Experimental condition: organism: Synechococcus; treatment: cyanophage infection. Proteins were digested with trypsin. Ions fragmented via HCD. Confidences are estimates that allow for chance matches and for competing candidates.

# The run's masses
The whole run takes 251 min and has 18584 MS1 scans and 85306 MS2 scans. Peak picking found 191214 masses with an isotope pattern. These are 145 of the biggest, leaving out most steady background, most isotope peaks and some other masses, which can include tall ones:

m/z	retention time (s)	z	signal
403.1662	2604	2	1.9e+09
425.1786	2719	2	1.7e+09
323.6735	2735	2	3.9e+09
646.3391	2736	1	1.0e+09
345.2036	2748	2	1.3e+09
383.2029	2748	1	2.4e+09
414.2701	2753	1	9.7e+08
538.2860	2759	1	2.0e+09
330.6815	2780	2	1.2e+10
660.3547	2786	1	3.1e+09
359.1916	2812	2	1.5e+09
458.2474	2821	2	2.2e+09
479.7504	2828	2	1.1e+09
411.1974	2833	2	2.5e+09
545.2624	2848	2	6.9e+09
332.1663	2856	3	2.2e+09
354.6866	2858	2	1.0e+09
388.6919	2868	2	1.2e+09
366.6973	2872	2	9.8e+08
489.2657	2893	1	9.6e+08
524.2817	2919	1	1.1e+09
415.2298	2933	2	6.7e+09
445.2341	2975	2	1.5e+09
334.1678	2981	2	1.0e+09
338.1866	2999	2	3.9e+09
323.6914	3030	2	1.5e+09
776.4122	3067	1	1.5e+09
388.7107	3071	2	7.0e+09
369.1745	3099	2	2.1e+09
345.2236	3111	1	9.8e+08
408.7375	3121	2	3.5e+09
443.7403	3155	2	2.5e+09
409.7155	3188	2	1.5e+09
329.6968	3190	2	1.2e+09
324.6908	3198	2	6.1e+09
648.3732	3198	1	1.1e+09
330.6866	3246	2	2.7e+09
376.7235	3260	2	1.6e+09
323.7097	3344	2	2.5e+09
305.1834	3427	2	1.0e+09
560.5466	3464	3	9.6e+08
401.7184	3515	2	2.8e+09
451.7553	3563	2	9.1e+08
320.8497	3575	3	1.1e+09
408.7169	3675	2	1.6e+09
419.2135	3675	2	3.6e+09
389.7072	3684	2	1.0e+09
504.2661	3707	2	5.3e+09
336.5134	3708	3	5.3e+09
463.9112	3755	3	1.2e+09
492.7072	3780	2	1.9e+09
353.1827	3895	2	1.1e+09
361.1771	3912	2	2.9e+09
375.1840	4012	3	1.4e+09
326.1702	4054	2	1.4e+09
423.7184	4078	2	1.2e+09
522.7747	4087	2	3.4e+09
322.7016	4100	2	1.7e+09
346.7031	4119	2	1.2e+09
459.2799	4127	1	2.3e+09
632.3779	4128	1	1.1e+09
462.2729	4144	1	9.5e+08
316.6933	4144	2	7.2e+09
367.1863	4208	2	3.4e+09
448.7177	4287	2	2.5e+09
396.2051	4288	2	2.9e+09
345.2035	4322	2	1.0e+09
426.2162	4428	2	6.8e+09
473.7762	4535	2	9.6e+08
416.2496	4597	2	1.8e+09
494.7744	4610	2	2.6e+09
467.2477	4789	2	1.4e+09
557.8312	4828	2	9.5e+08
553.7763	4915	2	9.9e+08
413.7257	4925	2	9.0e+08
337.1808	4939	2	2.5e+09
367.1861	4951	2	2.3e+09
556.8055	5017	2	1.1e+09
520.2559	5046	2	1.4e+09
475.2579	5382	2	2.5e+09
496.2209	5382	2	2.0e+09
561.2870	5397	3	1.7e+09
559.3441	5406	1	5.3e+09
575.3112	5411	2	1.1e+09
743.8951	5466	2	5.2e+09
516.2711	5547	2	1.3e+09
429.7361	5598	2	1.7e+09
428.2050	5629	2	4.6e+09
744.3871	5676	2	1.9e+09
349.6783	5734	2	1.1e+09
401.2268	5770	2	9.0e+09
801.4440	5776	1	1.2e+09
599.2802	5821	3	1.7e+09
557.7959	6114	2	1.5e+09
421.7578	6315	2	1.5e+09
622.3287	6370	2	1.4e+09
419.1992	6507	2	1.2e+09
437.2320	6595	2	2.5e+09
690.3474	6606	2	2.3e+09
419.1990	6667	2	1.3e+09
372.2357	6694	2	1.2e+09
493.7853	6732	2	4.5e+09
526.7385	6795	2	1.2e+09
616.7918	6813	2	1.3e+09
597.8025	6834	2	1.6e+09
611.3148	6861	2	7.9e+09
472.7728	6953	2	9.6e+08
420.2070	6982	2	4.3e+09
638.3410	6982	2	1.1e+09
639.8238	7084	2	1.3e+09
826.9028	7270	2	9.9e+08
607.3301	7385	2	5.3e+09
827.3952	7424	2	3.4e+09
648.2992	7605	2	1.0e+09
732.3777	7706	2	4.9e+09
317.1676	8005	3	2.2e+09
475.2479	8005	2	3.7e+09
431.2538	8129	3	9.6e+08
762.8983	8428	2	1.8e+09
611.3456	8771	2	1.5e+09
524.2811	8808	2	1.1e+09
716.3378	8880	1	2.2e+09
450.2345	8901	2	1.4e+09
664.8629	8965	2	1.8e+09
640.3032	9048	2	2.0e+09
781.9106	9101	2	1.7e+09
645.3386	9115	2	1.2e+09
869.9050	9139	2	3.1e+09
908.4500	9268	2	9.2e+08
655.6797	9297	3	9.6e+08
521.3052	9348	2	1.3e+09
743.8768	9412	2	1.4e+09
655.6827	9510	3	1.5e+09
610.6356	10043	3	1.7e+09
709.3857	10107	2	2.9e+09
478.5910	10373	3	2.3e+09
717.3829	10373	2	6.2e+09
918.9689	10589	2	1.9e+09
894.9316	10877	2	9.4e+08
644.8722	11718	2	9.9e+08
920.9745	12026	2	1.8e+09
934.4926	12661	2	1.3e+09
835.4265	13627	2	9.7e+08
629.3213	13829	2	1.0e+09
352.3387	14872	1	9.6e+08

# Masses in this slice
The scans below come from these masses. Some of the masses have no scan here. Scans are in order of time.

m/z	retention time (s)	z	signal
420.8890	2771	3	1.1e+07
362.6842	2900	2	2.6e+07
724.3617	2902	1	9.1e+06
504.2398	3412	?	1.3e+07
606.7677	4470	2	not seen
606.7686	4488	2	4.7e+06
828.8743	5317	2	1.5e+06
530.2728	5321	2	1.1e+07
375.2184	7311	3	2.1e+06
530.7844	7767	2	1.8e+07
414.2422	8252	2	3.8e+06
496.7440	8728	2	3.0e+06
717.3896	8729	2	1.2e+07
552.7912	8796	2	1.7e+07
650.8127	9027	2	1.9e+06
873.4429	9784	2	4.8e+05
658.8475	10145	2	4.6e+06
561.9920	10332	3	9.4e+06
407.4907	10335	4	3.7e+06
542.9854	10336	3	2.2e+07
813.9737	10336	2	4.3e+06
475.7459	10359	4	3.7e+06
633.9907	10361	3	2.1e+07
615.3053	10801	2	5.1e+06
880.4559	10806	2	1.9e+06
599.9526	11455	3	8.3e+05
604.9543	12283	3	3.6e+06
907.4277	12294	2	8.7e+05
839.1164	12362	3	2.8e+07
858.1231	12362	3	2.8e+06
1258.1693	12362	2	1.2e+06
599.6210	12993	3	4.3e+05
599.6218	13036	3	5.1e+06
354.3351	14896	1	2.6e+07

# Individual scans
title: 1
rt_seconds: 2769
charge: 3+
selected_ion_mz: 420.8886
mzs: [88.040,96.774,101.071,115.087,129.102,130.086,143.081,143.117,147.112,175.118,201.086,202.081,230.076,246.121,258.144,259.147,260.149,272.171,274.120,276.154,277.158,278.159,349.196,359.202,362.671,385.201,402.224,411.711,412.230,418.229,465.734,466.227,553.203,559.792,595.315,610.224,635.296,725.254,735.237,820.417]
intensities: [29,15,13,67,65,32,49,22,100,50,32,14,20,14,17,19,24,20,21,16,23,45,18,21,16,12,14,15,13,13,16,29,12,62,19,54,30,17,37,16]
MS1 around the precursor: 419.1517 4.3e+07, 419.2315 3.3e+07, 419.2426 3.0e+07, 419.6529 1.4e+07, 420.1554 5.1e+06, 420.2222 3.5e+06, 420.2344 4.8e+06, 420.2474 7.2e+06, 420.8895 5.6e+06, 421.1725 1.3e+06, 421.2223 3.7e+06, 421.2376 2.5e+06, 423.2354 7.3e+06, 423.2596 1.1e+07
What each peak is: 147.112 -> y1, 635.296 -> y7, 820.417 -> y8, 559.792 -> y11++, 595.315 -> y12++, 143.081 -> b2, 129.102 -> y1-H2O, 130.086 -> y1-NH3, 465.734 -> y9-H2O++, 466.227 -> y9-NH3++, 115.087 -> a2, 202.081 -> int. GSG, 101.071 -> Q immonium
Candidate: AAGIQK[Carbamidomethyl]GSGESAK (confidence 35%)

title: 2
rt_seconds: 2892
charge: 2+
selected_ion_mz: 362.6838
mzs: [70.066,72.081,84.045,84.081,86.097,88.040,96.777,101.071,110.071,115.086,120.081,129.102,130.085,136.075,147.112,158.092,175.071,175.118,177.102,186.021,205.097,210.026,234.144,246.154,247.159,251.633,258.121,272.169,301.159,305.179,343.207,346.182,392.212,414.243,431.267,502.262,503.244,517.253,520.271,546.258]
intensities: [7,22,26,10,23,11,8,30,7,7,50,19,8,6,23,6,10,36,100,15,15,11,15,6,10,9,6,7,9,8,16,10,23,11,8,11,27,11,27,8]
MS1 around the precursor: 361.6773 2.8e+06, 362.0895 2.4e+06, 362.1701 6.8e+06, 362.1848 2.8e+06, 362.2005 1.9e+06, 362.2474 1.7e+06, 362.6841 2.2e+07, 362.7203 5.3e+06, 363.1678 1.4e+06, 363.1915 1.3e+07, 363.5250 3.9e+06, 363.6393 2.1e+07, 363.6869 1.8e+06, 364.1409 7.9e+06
What each peak is: 147.112 -> y1, 234.144 -> y2, 305.179 -> y3, 392.212 -> y4, 520.271 -> y5, 205.097 -> b2, 129.102 -> y1-H2O, 130.085 -> y1-NH3, 502.262 -> y5-H2O, 503.244 -> y5-NH3, 251.633 -> y5-H2O++, 177.102 -> a2, 84.045 -> Q-NH3 immonium, 84.081 -> K-NH3 immonium, 101.071 -> Q immonium, 120.081 -> F immonium
Candidate: GFQSASK (confidence 90%)

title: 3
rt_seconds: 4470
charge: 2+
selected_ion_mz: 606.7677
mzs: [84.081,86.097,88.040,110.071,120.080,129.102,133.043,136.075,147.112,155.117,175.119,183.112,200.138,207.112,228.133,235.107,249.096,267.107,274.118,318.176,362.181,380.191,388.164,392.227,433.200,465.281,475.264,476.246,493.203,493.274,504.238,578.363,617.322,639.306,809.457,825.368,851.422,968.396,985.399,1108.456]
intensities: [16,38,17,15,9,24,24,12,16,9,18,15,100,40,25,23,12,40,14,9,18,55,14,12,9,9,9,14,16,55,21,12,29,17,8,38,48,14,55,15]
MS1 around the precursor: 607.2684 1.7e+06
What each peak is: 147.112 -> y1, 476.246 -> y4, 639.306 -> y5, 825.368 -> y7, 985.399 -> y8, 493.203 -> y8++, 228.133 -> b2, 388.164 -> b3, 129.102 -> y1-H2O, 200.138 -> a2, 84.081 -> K-NH3 immonium, 86.097 -> L/I immonium, 133.043 -> C(cam) immonium, 136.075 -> Y immonium
Candidate: NLC[Carbamidomethyl]GEYSNQK (confidence 99%)

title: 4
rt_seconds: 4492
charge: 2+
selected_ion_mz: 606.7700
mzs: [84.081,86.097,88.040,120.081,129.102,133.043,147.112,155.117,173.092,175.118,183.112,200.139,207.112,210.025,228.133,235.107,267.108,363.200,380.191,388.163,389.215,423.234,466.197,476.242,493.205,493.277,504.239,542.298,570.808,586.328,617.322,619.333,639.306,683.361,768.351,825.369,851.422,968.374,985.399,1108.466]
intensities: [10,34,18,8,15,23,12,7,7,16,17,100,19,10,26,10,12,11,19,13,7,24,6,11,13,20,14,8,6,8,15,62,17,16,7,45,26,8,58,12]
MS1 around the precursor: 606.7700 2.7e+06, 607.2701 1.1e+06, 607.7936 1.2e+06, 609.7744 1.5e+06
The same precursor as scan 3 and at about the same time. Shared peaks include scan 3's b2, b3, y1, y4, y5, y7, y8 and y8++.
What each peak is: 147.112 -> y1, 389.215 -> y3, 476.242 -> y4, 639.306 -> y5, 768.351 -> y6, 825.369 -> y7, 985.399 -> y8, 493.205 -> y8++, 228.133 -> b2, 388.163 -> b3, 129.102 -> y1-H2O, 968.374 -> y8-NH3, 200.139 -> a2, 84.081 -> K-NH3 immonium, 86.097 -> L/I immonium, 133.043 -> C(cam) immonium
Candidate: NLC[Carbamidomethyl]GEYSNQK (confidence 99%)

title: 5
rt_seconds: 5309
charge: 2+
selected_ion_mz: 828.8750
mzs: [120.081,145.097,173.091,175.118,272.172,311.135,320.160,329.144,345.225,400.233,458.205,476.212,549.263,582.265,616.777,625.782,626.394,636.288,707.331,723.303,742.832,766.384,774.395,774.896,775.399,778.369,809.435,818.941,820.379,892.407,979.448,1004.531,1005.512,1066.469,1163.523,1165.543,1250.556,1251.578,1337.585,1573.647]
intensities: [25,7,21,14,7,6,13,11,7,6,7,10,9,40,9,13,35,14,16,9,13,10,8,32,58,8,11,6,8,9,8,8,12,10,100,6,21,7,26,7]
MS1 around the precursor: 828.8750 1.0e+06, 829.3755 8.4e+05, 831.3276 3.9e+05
What each peak is: 175.118 -> y1, 549.263 -> y5, 636.288 -> y6, 707.331 -> y7, 778.369 -> y8, 892.407 -> y9, 979.448 -> y10, 1066.469 -> y11, 1163.523 -> y12, 582.265 -> y12++, 1250.556 -> y13, 625.782 -> y13++, 1337.585 -> y14, 742.832 -> y15++, 173.091 -> b2, 320.160 -> b3, 616.777 -> y13-H2O++, 476.212 -> b5-H2O, 145.097 -> a2, 120.081 -> F immonium
Candidate: TAFSSPSSNAASSATDR (confidence 99%)

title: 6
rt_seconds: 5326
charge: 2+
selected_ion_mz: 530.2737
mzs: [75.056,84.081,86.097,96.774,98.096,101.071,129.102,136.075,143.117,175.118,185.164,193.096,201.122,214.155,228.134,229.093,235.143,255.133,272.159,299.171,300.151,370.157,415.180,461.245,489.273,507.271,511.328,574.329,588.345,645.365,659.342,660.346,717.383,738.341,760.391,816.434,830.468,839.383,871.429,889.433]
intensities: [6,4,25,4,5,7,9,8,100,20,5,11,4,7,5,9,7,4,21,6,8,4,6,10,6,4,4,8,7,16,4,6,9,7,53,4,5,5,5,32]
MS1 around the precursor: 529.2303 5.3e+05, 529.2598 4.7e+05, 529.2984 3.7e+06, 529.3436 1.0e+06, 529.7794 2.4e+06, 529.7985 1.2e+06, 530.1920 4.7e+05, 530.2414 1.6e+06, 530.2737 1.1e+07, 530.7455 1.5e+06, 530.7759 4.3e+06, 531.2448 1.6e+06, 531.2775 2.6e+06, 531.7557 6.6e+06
What each peak is: 175.118 -> y1, 461.245 -> y4, 574.329 -> y5, 645.365 -> y6, 760.391 -> y7, 889.433 -> y8, 300.151 -> b2, 415.180 -> b3, 871.429 -> y8-H2O, 143.117 -> a1, 272.159 -> a2, 228.134 -> int. LN, 299.171 -> int. ALN, 86.097 -> L/I immonium
Candidate: [Carbamidomethyl]-IEDALNATR (confidence 80%)

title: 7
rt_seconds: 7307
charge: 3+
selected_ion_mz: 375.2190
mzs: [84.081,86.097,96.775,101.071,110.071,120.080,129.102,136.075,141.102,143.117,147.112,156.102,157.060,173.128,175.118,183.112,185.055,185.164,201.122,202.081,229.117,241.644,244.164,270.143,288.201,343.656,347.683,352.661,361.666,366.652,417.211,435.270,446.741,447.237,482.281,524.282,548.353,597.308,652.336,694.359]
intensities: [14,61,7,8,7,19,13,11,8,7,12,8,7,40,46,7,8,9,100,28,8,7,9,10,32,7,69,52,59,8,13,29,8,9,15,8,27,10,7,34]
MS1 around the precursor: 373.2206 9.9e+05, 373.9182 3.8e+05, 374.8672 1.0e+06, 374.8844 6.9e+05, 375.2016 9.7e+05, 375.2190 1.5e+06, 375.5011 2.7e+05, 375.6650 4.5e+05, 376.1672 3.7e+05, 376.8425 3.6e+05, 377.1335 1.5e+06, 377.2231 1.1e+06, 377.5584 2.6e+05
What each peak is: no ion series assigned
Candidate: no peptide assigned

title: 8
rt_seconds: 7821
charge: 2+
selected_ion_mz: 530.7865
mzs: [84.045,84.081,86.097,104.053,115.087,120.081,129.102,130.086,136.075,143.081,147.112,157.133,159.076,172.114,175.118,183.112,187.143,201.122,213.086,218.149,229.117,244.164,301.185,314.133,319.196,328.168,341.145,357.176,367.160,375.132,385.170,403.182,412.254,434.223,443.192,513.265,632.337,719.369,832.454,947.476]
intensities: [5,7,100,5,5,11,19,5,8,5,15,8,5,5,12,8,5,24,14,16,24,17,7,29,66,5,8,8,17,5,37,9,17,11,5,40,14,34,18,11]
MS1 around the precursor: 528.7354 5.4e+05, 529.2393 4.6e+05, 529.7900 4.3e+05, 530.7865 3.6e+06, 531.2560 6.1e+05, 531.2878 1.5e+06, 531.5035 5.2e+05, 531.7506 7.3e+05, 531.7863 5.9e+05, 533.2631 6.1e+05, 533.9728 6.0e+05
What each peak is: 147.112 -> y1, 244.164 -> y2, 412.254 -> y4, 632.337 -> y6, 719.369 -> y7, 832.454 -> y8, 947.476 -> y9, 229.117 -> b2, 129.102 -> y1-H2O, 130.086 -> y1-NH3, 201.122 -> a2, 84.081 -> K-NH3 immonium, 86.097 -> L/I immonium, 136.075 -> Y immonium
Candidate: LDLSGYPAPK (confidence 99%)

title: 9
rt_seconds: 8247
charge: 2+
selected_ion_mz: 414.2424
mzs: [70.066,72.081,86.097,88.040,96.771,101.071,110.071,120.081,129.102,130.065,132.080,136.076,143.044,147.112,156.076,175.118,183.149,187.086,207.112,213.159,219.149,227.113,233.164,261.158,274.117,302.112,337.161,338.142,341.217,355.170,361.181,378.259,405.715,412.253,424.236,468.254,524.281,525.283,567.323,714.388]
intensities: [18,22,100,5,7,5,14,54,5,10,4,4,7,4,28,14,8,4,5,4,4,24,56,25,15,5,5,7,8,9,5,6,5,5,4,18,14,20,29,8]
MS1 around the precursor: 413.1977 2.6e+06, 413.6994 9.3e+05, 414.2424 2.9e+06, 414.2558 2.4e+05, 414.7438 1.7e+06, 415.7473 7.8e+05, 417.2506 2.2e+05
What each peak is: 156.076 -> y1, 227.113 -> y2, 355.170 -> y3, 468.254 -> y4, 567.323 -> y5, 714.388 -> y6, 261.158 -> b2, 337.161 -> y3-H2O, 338.142 -> y3-NH3, 233.164 -> a2, 213.159 -> int. VL, 341.217 -> int. VLQ, 412.253 -> int. VLQA, 72.081 -> V immonium, 86.097 -> L/I immonium, 101.071 -> Q immonium, 110.071 -> H immonium, 120.081 -> F immonium
Candidate: LFVLQAH (confidence 99%)

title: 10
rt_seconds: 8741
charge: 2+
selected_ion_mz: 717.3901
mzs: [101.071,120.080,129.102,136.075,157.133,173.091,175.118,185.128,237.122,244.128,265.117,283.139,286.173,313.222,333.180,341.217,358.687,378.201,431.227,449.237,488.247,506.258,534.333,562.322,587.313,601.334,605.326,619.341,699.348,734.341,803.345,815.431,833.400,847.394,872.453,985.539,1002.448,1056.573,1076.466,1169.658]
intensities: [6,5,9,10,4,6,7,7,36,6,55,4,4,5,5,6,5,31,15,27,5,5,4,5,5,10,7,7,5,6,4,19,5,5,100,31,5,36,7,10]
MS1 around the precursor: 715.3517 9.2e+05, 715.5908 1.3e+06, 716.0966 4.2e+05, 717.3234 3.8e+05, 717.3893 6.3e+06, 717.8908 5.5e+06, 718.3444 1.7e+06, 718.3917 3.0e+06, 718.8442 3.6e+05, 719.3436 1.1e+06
What each peak is: 175.118 -> y1, 358.687 -> y7++, 815.431 -> y8, 872.453 -> y9, 985.539 -> y10, 1056.573 -> y11, 1169.658 -> y12, 265.117 -> b2, 378.201 -> b3, 449.237 -> b4, 562.322 -> b5, 619.341 -> b6, 431.227 -> b4-H2O, 601.334 -> b6-H2O, 237.122 -> a2, 157.133 -> int. IA-CO, 185.128 -> int. IA, 341.217 -> int. ALGV, 101.071 -> Q immonium, 136.075 -> Y immonium
Candidate: TYIALGVPTQSAGR (confidence 99%)

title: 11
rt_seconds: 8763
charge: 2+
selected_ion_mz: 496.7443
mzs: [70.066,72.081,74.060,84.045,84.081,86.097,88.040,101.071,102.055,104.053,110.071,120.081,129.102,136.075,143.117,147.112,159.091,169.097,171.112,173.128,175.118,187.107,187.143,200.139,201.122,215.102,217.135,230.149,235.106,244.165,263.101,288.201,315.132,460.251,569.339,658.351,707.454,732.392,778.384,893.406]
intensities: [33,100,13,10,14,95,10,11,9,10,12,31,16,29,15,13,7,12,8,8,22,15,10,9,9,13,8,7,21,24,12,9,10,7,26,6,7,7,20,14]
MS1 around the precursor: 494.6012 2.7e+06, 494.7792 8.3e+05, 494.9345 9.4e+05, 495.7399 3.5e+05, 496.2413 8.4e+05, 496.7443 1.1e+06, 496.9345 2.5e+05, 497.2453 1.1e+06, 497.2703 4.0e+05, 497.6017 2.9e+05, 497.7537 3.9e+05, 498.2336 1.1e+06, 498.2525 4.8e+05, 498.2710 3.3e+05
What each peak is: 147.112 -> y1, 244.165 -> y2, 778.384 -> y7, 893.406 -> y8, 215.102 -> b2, 129.102 -> y1-H2O, 187.107 -> a2, 70.066 -> P immonium, 72.081 -> V immonium, 84.081 -> K-NH3 immonium, 88.040 -> D immonium, 120.081 -> F immonium, 159.091 -> W immonium
Candidate: VDGGSFWPK (confidence 70%)

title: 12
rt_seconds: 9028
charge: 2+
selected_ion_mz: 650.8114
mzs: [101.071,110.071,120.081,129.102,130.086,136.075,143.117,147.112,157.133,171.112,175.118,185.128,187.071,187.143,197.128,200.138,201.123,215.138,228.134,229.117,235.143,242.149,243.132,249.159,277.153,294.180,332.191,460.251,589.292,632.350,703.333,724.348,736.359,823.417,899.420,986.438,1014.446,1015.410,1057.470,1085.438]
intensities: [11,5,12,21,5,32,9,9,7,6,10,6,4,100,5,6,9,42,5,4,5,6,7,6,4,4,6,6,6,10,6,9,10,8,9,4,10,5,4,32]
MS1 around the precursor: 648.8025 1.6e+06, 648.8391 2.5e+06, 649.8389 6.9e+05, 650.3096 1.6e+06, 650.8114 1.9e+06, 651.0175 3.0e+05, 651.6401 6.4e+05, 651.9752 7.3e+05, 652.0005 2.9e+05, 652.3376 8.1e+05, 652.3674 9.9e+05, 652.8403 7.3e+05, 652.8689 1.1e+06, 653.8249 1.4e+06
What each peak is: 147.112 -> y1, 332.191 -> y3, 460.251 -> y4, 589.292 -> y5, 736.359 -> y6, 899.420 -> y7, 1014.446 -> y8, 215.138 -> b2, 129.102 -> y1-H2O, 130.086 -> y1-NH3, 197.128 -> b2-H2O, 187.143 -> a2, 157.133 -> int. IA-CO, 185.128 -> int. IA, 187.071 -> int. AD, 101.071 -> Q immonium, 120.081 -> F immonium, 136.075 -> Y immonium
Candidate: TIADYFEQGQK with an M+1 precursor (confidence 99%)

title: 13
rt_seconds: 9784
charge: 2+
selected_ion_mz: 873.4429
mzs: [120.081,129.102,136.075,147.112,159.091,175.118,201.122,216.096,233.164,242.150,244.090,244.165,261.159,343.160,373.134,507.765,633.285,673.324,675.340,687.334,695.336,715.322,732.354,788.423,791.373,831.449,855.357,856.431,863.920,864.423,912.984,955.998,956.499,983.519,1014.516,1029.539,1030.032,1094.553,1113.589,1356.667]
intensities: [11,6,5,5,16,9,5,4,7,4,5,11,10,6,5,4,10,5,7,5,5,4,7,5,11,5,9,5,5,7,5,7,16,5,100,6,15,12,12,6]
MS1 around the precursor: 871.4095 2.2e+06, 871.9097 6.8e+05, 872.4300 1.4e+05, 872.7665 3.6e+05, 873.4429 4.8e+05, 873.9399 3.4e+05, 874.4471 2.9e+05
What each peak is: 175.118 -> y1, 675.340 -> y6, 788.423 -> y7, 1014.516 -> y9, 507.765 -> y9++, 1113.589 -> y10, 1356.667 -> y12, 261.159 -> b2, 633.285 -> b5, 732.354 -> b6, 715.322 -> b6-NH3, 233.164 -> a2, 864.423 -> precursor-H2O++, 216.096 -> int. EN-CO, 242.150 -> int. IQ, 244.090 -> int. EN, 343.160 -> int. NEV, 373.134 -> int. ENE, 120.081 -> F immonium
Candidate: LFENEVPEIQEGSVR (confidence 90%)

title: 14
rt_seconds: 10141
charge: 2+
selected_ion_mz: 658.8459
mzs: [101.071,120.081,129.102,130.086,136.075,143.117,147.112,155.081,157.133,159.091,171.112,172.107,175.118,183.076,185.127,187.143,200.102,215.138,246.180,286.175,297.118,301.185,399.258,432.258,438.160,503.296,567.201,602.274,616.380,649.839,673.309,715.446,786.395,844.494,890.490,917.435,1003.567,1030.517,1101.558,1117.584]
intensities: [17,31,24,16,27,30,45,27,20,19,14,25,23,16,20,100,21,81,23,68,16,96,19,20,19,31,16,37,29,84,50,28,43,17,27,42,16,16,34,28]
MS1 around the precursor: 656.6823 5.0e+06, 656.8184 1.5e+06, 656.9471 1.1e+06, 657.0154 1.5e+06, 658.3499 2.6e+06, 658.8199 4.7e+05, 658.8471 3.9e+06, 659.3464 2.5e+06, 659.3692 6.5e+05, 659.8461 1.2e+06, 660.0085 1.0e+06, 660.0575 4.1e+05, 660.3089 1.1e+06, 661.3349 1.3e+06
What each peak is: 147.112 -> y1, 246.180 -> y2, 432.258 -> y3, 503.296 -> y4, 616.380 -> y5, 715.446 -> y6, 844.494 -> y7, 1117.584 -> y10, 200.102 -> b2, 129.102 -> y1-H2O, 130.086 -> y1-NH3, 183.076 -> b2-NH3, 297.118 -> b3-H2O, 101.071 -> a1, 172.107 -> a2, 649.839 -> precursor-H2O++, 159.091 -> W immonium
Candidate: QAN[Deamidated]GTEVIAWVK (confidence 95%)

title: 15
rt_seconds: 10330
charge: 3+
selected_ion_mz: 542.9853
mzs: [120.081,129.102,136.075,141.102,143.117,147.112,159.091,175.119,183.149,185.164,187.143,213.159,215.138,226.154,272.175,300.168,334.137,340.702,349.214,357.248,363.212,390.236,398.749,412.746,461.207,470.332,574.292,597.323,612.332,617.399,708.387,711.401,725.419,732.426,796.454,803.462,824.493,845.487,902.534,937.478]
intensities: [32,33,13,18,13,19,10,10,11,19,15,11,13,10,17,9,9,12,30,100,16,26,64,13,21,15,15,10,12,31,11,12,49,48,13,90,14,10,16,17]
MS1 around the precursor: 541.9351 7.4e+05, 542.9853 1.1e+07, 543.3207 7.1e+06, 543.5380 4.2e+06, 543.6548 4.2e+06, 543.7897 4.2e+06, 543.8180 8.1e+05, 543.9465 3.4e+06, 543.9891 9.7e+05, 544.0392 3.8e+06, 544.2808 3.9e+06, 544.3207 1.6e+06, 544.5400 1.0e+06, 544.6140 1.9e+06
What each peak is: 147.112 -> y1, 357.248 -> y3, 470.332 -> y4, 617.399 -> y5, 732.426 -> y6, 803.462 -> y7, 902.534 -> y8, 226.154 -> b2, 612.332 -> b5, 725.419 -> b6, 363.212 -> b6++, 412.746 -> b7++, 129.102 -> y1-H2O, 708.387 -> b6-NH3, 185.164 -> int. LV-CO, 213.159 -> int. LV, 334.137 -> int. ADF, 597.323 -> int. PKEEL, 120.081 -> F immonium
Candidate: KPKEELVADFLPLK (confidence 99%)

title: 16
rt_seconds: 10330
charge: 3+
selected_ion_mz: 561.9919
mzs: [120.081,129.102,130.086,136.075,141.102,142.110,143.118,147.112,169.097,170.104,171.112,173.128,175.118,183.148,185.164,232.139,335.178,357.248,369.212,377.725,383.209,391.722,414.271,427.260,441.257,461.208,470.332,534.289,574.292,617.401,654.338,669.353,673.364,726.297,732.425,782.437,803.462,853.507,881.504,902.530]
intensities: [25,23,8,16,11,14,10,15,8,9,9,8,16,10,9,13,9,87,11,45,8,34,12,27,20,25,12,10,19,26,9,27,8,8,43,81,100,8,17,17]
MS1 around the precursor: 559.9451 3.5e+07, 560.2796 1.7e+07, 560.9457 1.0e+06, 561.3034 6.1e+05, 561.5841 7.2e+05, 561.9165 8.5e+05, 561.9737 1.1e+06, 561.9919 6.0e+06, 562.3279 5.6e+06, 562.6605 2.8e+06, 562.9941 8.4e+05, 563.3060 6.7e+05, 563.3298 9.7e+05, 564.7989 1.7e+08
What each peak is: 147.112 -> y1, 357.248 -> y3, 470.332 -> y4, 617.401 -> y5, 732.425 -> y6, 803.462 -> y7, 902.530 -> y8, 669.353 -> b5, 335.178 -> b5++, 782.437 -> b6, 391.722 -> b6++, 881.504 -> b7, 441.257 -> b7++, 534.289 -> b9++, 129.102 -> y1-H2O, 130.086 -> y1-NH3, 383.209 -> b6-NH3++, 853.507 -> a7, 143.118 -> int. VA-CO, 171.112 -> int. VA, 120.081 -> F immonium
Candidate: [Carbamidomethyl]-KPKEELVADFLPLK (confidence 30%); or KPK[Carbamidomethyl]EELVADFLPLK (confidence 20%); or K[Carbamidomethyl]PKEELVADFLPLK (confidence 15%); or KPKE[Carbamidomethyl]ELVADFLPLK (confidence 5%)
The site of the modification is ambiguous.

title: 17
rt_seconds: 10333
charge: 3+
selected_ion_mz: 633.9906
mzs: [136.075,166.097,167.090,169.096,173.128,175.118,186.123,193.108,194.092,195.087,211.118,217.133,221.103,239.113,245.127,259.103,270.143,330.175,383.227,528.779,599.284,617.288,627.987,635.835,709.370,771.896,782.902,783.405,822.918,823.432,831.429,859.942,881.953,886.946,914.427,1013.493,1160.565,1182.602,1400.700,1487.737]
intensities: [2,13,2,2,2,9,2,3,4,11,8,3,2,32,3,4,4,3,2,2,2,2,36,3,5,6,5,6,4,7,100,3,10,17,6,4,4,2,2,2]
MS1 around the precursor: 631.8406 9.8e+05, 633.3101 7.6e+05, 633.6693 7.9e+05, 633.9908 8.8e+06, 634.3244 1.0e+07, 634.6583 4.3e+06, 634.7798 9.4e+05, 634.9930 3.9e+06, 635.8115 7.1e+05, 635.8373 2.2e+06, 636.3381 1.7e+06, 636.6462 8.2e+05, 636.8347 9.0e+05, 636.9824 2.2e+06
What each peak is: 175.118 -> y1, 635.835 -> y10++, 709.370 -> y11++, 782.902 -> y12++, 831.429 -> y13++, 881.953 -> y14++, 239.113 -> b2, 1182.602 -> y9-NH3, 1400.700 -> y11-NH3, 822.918 -> y13-NH3++, 221.103 -> b2-H2O, 211.118 -> a2, 627.987 -> precursor-H2O+++, 217.133 -> int. PF-CO, 245.127 -> int. PF, 136.075 -> Y immonium, 783.405 -> y12++ M+1
Candidate: HTPFFAGYRPQFYIR (confidence 99%)

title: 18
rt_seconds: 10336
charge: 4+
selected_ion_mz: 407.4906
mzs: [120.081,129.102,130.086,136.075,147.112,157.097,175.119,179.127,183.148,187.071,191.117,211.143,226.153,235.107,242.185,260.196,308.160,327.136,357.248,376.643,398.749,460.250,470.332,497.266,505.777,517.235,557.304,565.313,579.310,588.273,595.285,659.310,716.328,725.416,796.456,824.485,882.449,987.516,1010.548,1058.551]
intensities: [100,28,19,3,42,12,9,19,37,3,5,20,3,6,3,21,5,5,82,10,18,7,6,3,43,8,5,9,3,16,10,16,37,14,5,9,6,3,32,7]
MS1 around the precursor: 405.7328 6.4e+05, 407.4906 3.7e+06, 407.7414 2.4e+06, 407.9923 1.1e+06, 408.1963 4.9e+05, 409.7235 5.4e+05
Same neutral mass as scan 15, in a different charge state and at about the same time. Shared peaks include scan 15's b2, b6, y1, y3 and y4.
What each peak is: 147.112 -> y1, 260.196 -> y2, 357.248 -> y3, 179.127 -> y3++, 470.332 -> y4, 226.153 -> b2, 725.416 -> b6, 824.485 -> b7, 1010.548 -> b9, 505.777 -> b9++, 579.310 -> b10++, 129.102 -> y1-H2O, 130.086 -> y1-NH3, 242.185 -> y2-H2O, 497.266 -> b9-NH3++, 183.148 -> int. LP-CO, 187.071 -> int. AD, 211.143 -> int. LP, 120.081 -> F immonium
Candidate: KPKEELVADFLPLK (confidence 99%)

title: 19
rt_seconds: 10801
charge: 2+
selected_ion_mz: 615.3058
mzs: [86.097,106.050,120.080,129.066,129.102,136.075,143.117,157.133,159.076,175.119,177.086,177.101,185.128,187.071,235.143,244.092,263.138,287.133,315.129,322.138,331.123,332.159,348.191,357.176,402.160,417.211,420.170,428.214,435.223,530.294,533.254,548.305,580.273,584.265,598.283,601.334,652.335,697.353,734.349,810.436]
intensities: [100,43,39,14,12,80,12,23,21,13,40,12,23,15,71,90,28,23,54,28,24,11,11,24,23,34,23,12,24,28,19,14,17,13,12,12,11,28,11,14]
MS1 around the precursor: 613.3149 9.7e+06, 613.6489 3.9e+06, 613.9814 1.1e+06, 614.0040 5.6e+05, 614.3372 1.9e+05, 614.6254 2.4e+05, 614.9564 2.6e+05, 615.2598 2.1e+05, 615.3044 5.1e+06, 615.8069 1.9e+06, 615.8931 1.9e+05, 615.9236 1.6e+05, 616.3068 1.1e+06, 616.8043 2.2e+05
What each peak is: 106.050 -> y1, 177.086 -> y2, 420.170 -> y5, 533.254 -> y6, 263.138 -> b2, 584.265 -> b5, 697.353 -> b6, 810.436 -> b7, 159.076 -> y2-H2O, 331.123 -> y4-H2O, 402.160 -> y5-H2O, 332.159 -> b3-H2O, 235.143 -> a2, 129.066 -> int. AG, 157.133 -> int. AL-CO, 185.128 -> int. AL, 187.071 -> int. DA, 244.092 -> int. AGD, 315.129 -> int. AGDA, 322.138 -> int. SYA, 348.191 -> int. YAL, 357.176 -> int. LAGD, 435.223 -> int. SYAL, 86.097 -> L/I immonium, 136.075 -> Y immonium
Candidate: YVSYALLAGDAS (confidence 99%)

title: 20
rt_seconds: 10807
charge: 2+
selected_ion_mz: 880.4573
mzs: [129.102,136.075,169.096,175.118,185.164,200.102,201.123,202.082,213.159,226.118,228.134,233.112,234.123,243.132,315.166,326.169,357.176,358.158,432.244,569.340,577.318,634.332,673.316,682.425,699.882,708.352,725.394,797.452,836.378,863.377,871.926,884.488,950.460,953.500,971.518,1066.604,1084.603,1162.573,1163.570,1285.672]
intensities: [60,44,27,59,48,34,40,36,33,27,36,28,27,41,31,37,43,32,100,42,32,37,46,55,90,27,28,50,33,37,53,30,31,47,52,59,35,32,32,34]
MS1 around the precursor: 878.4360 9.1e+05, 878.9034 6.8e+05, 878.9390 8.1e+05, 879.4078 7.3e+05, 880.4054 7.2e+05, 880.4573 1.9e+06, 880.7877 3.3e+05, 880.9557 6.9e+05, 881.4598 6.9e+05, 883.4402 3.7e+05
What each peak is: 233.112 -> y2, 200.102 -> b2, 569.340 -> b5, 682.425 -> b6, 797.452 -> b7, 884.488 -> b8, 971.518 -> b9, 1084.603 -> b10, 1285.672 -> b12, 699.882 -> b13++, 953.500 -> b9-H2O, 577.318 -> b11-H2O++, 634.332 -> b12-H2O++, 315.166 -> int. ISN, 357.176 -> int. NLE
Candidate: AQAK[Carbamidomethyl]LIDSSISNLEDV (confidence 65%); or [Carbamidomethyl]-AQAKLIDSSISNLEDV (confidence 5%)
The site of the modification is ambiguous.

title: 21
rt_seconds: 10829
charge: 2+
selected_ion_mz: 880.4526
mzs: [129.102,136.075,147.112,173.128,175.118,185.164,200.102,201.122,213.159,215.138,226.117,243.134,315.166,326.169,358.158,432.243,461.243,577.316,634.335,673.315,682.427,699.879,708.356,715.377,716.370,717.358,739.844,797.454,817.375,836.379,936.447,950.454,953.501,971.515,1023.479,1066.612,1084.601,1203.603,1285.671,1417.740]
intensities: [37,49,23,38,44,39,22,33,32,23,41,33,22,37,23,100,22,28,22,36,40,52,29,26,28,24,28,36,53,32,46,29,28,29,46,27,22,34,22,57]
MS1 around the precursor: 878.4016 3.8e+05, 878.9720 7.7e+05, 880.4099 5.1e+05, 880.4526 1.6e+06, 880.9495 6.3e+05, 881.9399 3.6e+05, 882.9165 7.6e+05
What each peak is: 200.102 -> b2, 682.427 -> b6, 797.454 -> b7, 971.515 -> b9, 1084.601 -> b10, 1285.671 -> b12, 699.879 -> b13++, 953.501 -> b9-H2O, 577.316 -> b11-H2O++, 634.335 -> b12-H2O++, 315.166 -> int. ISN, 358.158 -> int. LED
Candidate: AQAK[Carbamidomethyl]LIDSSISNLEDV (confidence 35%)

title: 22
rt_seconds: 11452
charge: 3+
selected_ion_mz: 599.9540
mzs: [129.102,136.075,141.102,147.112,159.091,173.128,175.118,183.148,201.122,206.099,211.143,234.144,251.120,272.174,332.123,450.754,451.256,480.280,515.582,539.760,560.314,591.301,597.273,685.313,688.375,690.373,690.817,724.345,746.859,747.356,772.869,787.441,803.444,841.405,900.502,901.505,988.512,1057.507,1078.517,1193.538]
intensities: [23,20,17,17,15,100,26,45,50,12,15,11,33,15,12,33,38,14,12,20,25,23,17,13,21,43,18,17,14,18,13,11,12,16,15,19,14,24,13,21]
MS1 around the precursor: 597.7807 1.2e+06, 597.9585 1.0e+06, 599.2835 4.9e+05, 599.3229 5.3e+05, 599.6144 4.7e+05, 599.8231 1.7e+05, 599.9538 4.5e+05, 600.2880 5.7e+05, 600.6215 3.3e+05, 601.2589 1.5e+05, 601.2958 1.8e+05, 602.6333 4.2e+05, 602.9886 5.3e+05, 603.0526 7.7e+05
What each peak is: 147.112 -> y1, 129.102 -> y1-H2O, 251.120 -> a2
Candidate: MFDSFLNELHSDITK with an M+1 precursor (confidence 20%); or MFDSFLN[Deamidated]ELHSDITK (confidence 10%)
A deamidated peptide is hard to tell from a heavier isotope of the unmodified one.

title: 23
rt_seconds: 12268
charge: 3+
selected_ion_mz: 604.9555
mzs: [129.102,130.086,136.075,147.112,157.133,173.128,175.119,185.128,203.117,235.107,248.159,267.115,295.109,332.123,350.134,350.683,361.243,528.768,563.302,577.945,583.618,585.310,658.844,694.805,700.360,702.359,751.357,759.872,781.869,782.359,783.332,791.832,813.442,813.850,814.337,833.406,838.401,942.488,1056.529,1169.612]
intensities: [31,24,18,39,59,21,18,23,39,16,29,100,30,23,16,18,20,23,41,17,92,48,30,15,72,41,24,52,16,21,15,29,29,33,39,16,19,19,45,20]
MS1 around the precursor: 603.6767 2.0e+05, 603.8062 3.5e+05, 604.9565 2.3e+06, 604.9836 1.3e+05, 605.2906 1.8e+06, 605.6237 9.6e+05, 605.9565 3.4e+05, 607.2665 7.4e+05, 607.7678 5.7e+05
What each peak is: 147.112 -> y1, 248.159 -> y2, 361.243 -> y3, 563.302 -> y5, 700.360 -> y6, 350.683 -> y6++, 813.442 -> y7, 942.488 -> y8, 1056.529 -> y9, 528.768 -> y9++, 1169.612 -> y10, 585.310 -> y10++, 658.844 -> y11++, 702.359 -> y12++, 759.872 -> y13++, 833.406 -> y14++, 295.109 -> b2, 129.102 -> y1-H2O, 130.086 -> y1-NH3, 751.357 -> y13-NH3++, 267.115 -> a2, 583.618 -> precursor-CH4SO+++, 235.107 -> int. SF, 332.123 -> int. FDS-H2O, 350.134 -> int. FDS
Candidate: M[Oxidation]FDSFLNELHSDITK (confidence 99%)

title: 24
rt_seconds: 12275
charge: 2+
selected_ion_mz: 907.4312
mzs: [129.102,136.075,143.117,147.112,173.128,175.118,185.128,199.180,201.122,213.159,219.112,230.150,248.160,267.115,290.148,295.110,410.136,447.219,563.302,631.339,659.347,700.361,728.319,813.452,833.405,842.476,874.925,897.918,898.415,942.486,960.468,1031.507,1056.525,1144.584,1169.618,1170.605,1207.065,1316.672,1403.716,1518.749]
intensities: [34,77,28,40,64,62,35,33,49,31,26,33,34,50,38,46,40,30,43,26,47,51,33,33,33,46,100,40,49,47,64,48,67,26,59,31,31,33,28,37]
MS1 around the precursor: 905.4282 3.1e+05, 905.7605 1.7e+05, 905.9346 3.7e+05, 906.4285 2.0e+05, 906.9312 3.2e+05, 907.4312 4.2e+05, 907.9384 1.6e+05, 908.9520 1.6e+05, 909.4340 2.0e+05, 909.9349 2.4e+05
What each peak is: 147.112 -> y1, 248.160 -> y2, 563.302 -> y5, 700.361 -> y6, 813.452 -> y7, 942.486 -> y8, 1056.525 -> y9, 1169.618 -> y10, 1316.672 -> y11, 1403.716 -> y12, 1518.749 -> y13, 833.405 -> y14++, 295.110 -> b2, 410.136 -> b3, 129.102 -> y1-H2O, 230.150 -> y2-H2O, 267.115 -> a2, 874.925 -> precursor-CH4SO++, 897.918 -> precursor-H2O++, 898.415 -> precursor-NH3++
Candidate: M[Oxidation]FDSFLNELHSDITK with an M+1 precursor (confidence 99%)

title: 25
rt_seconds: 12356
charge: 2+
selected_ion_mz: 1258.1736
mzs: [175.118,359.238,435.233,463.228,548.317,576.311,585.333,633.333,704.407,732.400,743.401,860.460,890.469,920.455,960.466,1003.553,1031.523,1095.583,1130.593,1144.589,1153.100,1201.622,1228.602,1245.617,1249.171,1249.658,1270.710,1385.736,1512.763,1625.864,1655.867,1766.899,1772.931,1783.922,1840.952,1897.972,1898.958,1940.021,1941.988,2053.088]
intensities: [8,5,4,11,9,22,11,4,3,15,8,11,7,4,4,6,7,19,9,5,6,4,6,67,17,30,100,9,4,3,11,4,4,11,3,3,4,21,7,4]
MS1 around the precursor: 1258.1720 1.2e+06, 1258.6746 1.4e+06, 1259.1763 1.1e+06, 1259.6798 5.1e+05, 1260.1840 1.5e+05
What each peak is: 175.118 -> y1, 359.238 -> y3, 585.333 -> y5, 743.401 -> y7, 890.469 -> y8, 1003.553 -> y9, 1270.710 -> y12, 1385.736 -> y13, 1655.867 -> y16, 1783.922 -> y17, 1940.021 -> y19, 2053.088 -> y20, 1095.583 -> y21++, 1153.100 -> y22++, 1201.622 -> y23++, 463.228 -> b4, 576.311 -> b5, 633.333 -> b6, 732.400 -> b7, 860.460 -> b8, 1031.523 -> b10, 1130.593 -> b11, 1245.617 -> b12, 1512.763 -> b15, 1625.864 -> b16, 1772.931 -> b17, 1766.899 -> y17-NH3, 1144.589 -> y22-NH3++, 435.233 -> a4, 548.317 -> a5, 704.407 -> a7, 1249.658 -> precursor-NH3++
Candidate: LPDHIGVQGNVDPGLLFGTPEAIR (confidence 90%)

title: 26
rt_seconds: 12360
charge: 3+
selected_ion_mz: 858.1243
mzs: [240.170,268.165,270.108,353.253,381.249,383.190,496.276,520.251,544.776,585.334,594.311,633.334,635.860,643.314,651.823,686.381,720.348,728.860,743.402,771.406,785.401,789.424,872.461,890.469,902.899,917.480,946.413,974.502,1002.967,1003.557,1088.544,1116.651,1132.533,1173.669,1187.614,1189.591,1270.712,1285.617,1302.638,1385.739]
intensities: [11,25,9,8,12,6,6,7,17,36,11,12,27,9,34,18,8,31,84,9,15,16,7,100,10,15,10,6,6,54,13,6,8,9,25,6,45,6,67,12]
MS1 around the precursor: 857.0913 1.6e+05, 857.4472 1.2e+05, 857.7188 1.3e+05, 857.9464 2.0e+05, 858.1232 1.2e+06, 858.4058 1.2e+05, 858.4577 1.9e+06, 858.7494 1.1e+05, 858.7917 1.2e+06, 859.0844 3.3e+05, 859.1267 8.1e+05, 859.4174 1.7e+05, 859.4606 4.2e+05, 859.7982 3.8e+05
What each peak is: 585.334 -> y5, 686.381 -> y6, 743.402 -> y7, 890.469 -> y8, 1003.557 -> y9, 1173.669 -> y11, 1270.712 -> y12, 635.860 -> y12++, 1385.739 -> y13, 268.165 -> b2, 383.190 -> b3, 520.251 -> b4, 633.334 -> b5, 789.424 -> b7, 917.480 -> b8, 974.502 -> b9, 1088.544 -> b10, 544.776 -> b10++, 1187.614 -> b11, 594.311 -> b11++, 1302.638 -> b12, 651.823 -> b12++, 728.860 -> b14++, 785.401 -> b15++, 872.461 -> y8-H2O, 771.406 -> b7-H2O, 1285.617 -> b12-NH3, 643.314 -> b12-NH3++, 720.348 -> b14-NH3++, 240.170 -> a2, 270.108 -> int. DPG, 381.249 -> int. PGLL
Candidate: [Carbamidomethyl]-LPDHIGVQGNVDPGLLFGTPEAIR (confidence 40%); or LPDH[Carbamidomethyl]IGVQGNVDPGLLFGTPEAIR (confidence 10%); or LPD[Carbamidomethyl]HIGVQGNVDPGLLFGTPEAIR (confidence 5%)
The site of the modification is ambiguous.

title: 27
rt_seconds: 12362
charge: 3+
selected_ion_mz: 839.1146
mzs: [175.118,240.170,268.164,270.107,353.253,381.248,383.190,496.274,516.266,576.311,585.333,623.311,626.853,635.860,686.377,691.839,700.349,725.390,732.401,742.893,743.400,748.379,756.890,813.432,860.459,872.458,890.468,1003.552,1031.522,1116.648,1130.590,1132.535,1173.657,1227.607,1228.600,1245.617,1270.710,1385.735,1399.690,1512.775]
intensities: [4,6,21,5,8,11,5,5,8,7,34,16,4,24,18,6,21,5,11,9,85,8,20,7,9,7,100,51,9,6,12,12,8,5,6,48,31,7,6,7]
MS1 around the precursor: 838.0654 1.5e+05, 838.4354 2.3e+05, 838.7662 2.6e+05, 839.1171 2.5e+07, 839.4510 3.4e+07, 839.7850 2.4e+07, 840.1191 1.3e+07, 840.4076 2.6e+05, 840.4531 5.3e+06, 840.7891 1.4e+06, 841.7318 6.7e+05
The same neutral mass as scan 25, at another charge and at about the same time. Shared peaks include that scan's b15, y1, y5, y7, y8, y9, y12 and y13.
What each peak is: 175.118 -> y1, 585.333 -> y5, 686.377 -> y6, 743.400 -> y7, 890.468 -> y8, 1003.552 -> y9, 1173.657 -> y11, 1270.710 -> y12, 635.860 -> y12++, 1385.735 -> y13, 576.311 -> b5, 732.401 -> b7, 860.459 -> b8, 1031.522 -> b10, 516.266 -> b10++, 1130.590 -> b11, 1245.617 -> b12, 623.311 -> b12++, 1399.690 -> b14, 700.349 -> b14++, 1512.775 -> b15, 756.890 -> b15++, 813.432 -> b16++, 725.390 -> y7-H2O, 872.458 -> y8-H2O, 626.853 -> y12-H2O++, 1227.607 -> b12-H2O, 1228.600 -> b12-NH3, 691.839 -> b14-NH3++, 748.379 -> b15-NH3++, 268.164 -> int. PGL, 270.107 -> int. DPG, 381.248 -> int. PGLL, 383.190 -> int. DPGL
Candidate: LPDHIGVQGNVDPGLLFGTPEAIR (confidence 99%)

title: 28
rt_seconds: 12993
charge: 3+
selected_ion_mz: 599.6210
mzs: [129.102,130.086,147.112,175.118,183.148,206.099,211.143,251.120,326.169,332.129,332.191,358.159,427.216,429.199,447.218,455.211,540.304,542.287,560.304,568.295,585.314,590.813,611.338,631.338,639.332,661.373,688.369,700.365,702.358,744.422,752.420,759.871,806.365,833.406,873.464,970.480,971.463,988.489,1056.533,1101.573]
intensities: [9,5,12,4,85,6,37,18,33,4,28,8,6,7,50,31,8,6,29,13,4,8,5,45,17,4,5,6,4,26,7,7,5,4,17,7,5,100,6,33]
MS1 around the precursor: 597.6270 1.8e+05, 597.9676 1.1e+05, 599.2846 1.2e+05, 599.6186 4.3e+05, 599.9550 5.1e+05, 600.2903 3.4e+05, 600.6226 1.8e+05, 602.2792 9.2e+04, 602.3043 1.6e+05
Relative to scan 23, this peptide measures about 16.00 Da lighter. Shared peaks include that scan's y1, y6, y9, y10++, y12++, y13++ and y14++.
What each peak is: 147.112 -> y1, 700.365 -> y6, 1056.533 -> y9, 585.314 -> y10++, 702.358 -> y12++, 759.871 -> y13++, 833.406 -> y14++, 129.102 -> y1-H2O, 130.086 -> y1-NH3, 251.120 -> a2
Candidate: MFDSFLNELHSDITK (confidence 90%)

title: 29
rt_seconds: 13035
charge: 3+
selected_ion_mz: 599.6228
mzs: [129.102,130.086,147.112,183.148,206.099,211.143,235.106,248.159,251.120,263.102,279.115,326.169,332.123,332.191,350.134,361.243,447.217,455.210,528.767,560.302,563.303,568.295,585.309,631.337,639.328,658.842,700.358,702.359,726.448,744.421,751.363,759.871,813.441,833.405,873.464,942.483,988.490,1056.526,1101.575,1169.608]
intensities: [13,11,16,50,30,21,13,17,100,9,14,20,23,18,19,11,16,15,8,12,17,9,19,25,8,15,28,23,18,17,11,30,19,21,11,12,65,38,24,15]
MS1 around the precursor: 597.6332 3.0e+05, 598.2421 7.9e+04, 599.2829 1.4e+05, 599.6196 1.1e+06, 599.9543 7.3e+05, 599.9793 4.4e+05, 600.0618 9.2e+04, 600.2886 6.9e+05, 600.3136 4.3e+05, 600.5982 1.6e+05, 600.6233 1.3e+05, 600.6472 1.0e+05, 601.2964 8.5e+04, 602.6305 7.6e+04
The same precursor as scan 28. Shared peaks include scan 28's y1, y6, y9, y10++, y12++, y13++ and y14++.
What each peak is: 147.112 -> y1, 248.159 -> y2, 361.243 -> y3, 563.303 -> y5, 700.358 -> y6, 813.441 -> y7, 942.483 -> y8, 1056.526 -> y9, 528.767 -> y9++, 1169.608 -> y10, 585.309 -> y10++, 658.842 -> y11++, 702.359 -> y12++, 759.871 -> y13++, 833.405 -> y14++, 279.115 -> b2, 129.102 -> y1-H2O, 130.086 -> y1-NH3, 751.363 -> y13-NH3++, 251.120 -> a2, 235.106 -> int. SF, 263.102 -> int. FD, 332.123 -> int. FDS-H2O, 350.134 -> int. FDS
Candidate: MFDSFLNELHSDITK (confidence 99%)

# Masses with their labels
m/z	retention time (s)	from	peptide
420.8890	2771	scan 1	AAGIQK[Carbamidomethyl]GSGESAK (only a guess)
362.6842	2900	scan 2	GFQSASK
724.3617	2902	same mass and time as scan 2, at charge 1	GFQSASK
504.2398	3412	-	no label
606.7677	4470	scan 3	NLC[Carbamidomethyl]GEYSNQK
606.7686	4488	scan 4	NLC[Carbamidomethyl]GEYSNQK
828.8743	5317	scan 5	TAFSSPSSNAASSATDR
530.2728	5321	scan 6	[Carbamidomethyl]-IEDALNATR (uncertain)
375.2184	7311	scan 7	no label
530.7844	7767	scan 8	LDLSGYPAPK
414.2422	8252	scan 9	LFVLQAH
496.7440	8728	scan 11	VDGGSFWPK (uncertain)
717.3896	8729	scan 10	TYIALGVPTQSAGR
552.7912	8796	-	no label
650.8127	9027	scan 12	TIADYFEQGQK with an M+1 precursor
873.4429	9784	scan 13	LFENEVPEIQEGSVR
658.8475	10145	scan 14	QAN[Deamidated]GTEVIAWVK
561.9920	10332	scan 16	[Carbamidomethyl]-KPKEELVADFLPLK (only a guess)
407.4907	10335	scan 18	KPKEELVADFLPLK
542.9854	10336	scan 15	KPKEELVADFLPLK
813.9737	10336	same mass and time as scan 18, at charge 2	KPKEELVADFLPLK
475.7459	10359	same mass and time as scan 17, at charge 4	HTPFFAGYRPQFYIR
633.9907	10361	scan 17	HTPFFAGYRPQFYIR
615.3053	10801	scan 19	YVSYALLAGDAS
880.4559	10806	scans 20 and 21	AQAK[Carbamidomethyl]LIDSSISNLEDV (uncertain)
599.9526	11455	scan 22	MFDSFLNELHSDITK with an M+1 precursor (only a guess)
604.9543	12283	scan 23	M[Oxidation]FDSFLNELHSDITK
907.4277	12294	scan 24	M[Oxidation]FDSFLNELHSDITK with an M+1 precursor
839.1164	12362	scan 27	LPDHIGVQGNVDPGLLFGTPEAIR
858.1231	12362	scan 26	[Carbamidomethyl]-LPDHIGVQGNVDPGLLFGTPEAIR (only a guess)
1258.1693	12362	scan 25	LPDHIGVQGNVDPGLLFGTPEAIR
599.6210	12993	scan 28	MFDSFLNELHSDITK
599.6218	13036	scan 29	MFDSFLNELHSDITK
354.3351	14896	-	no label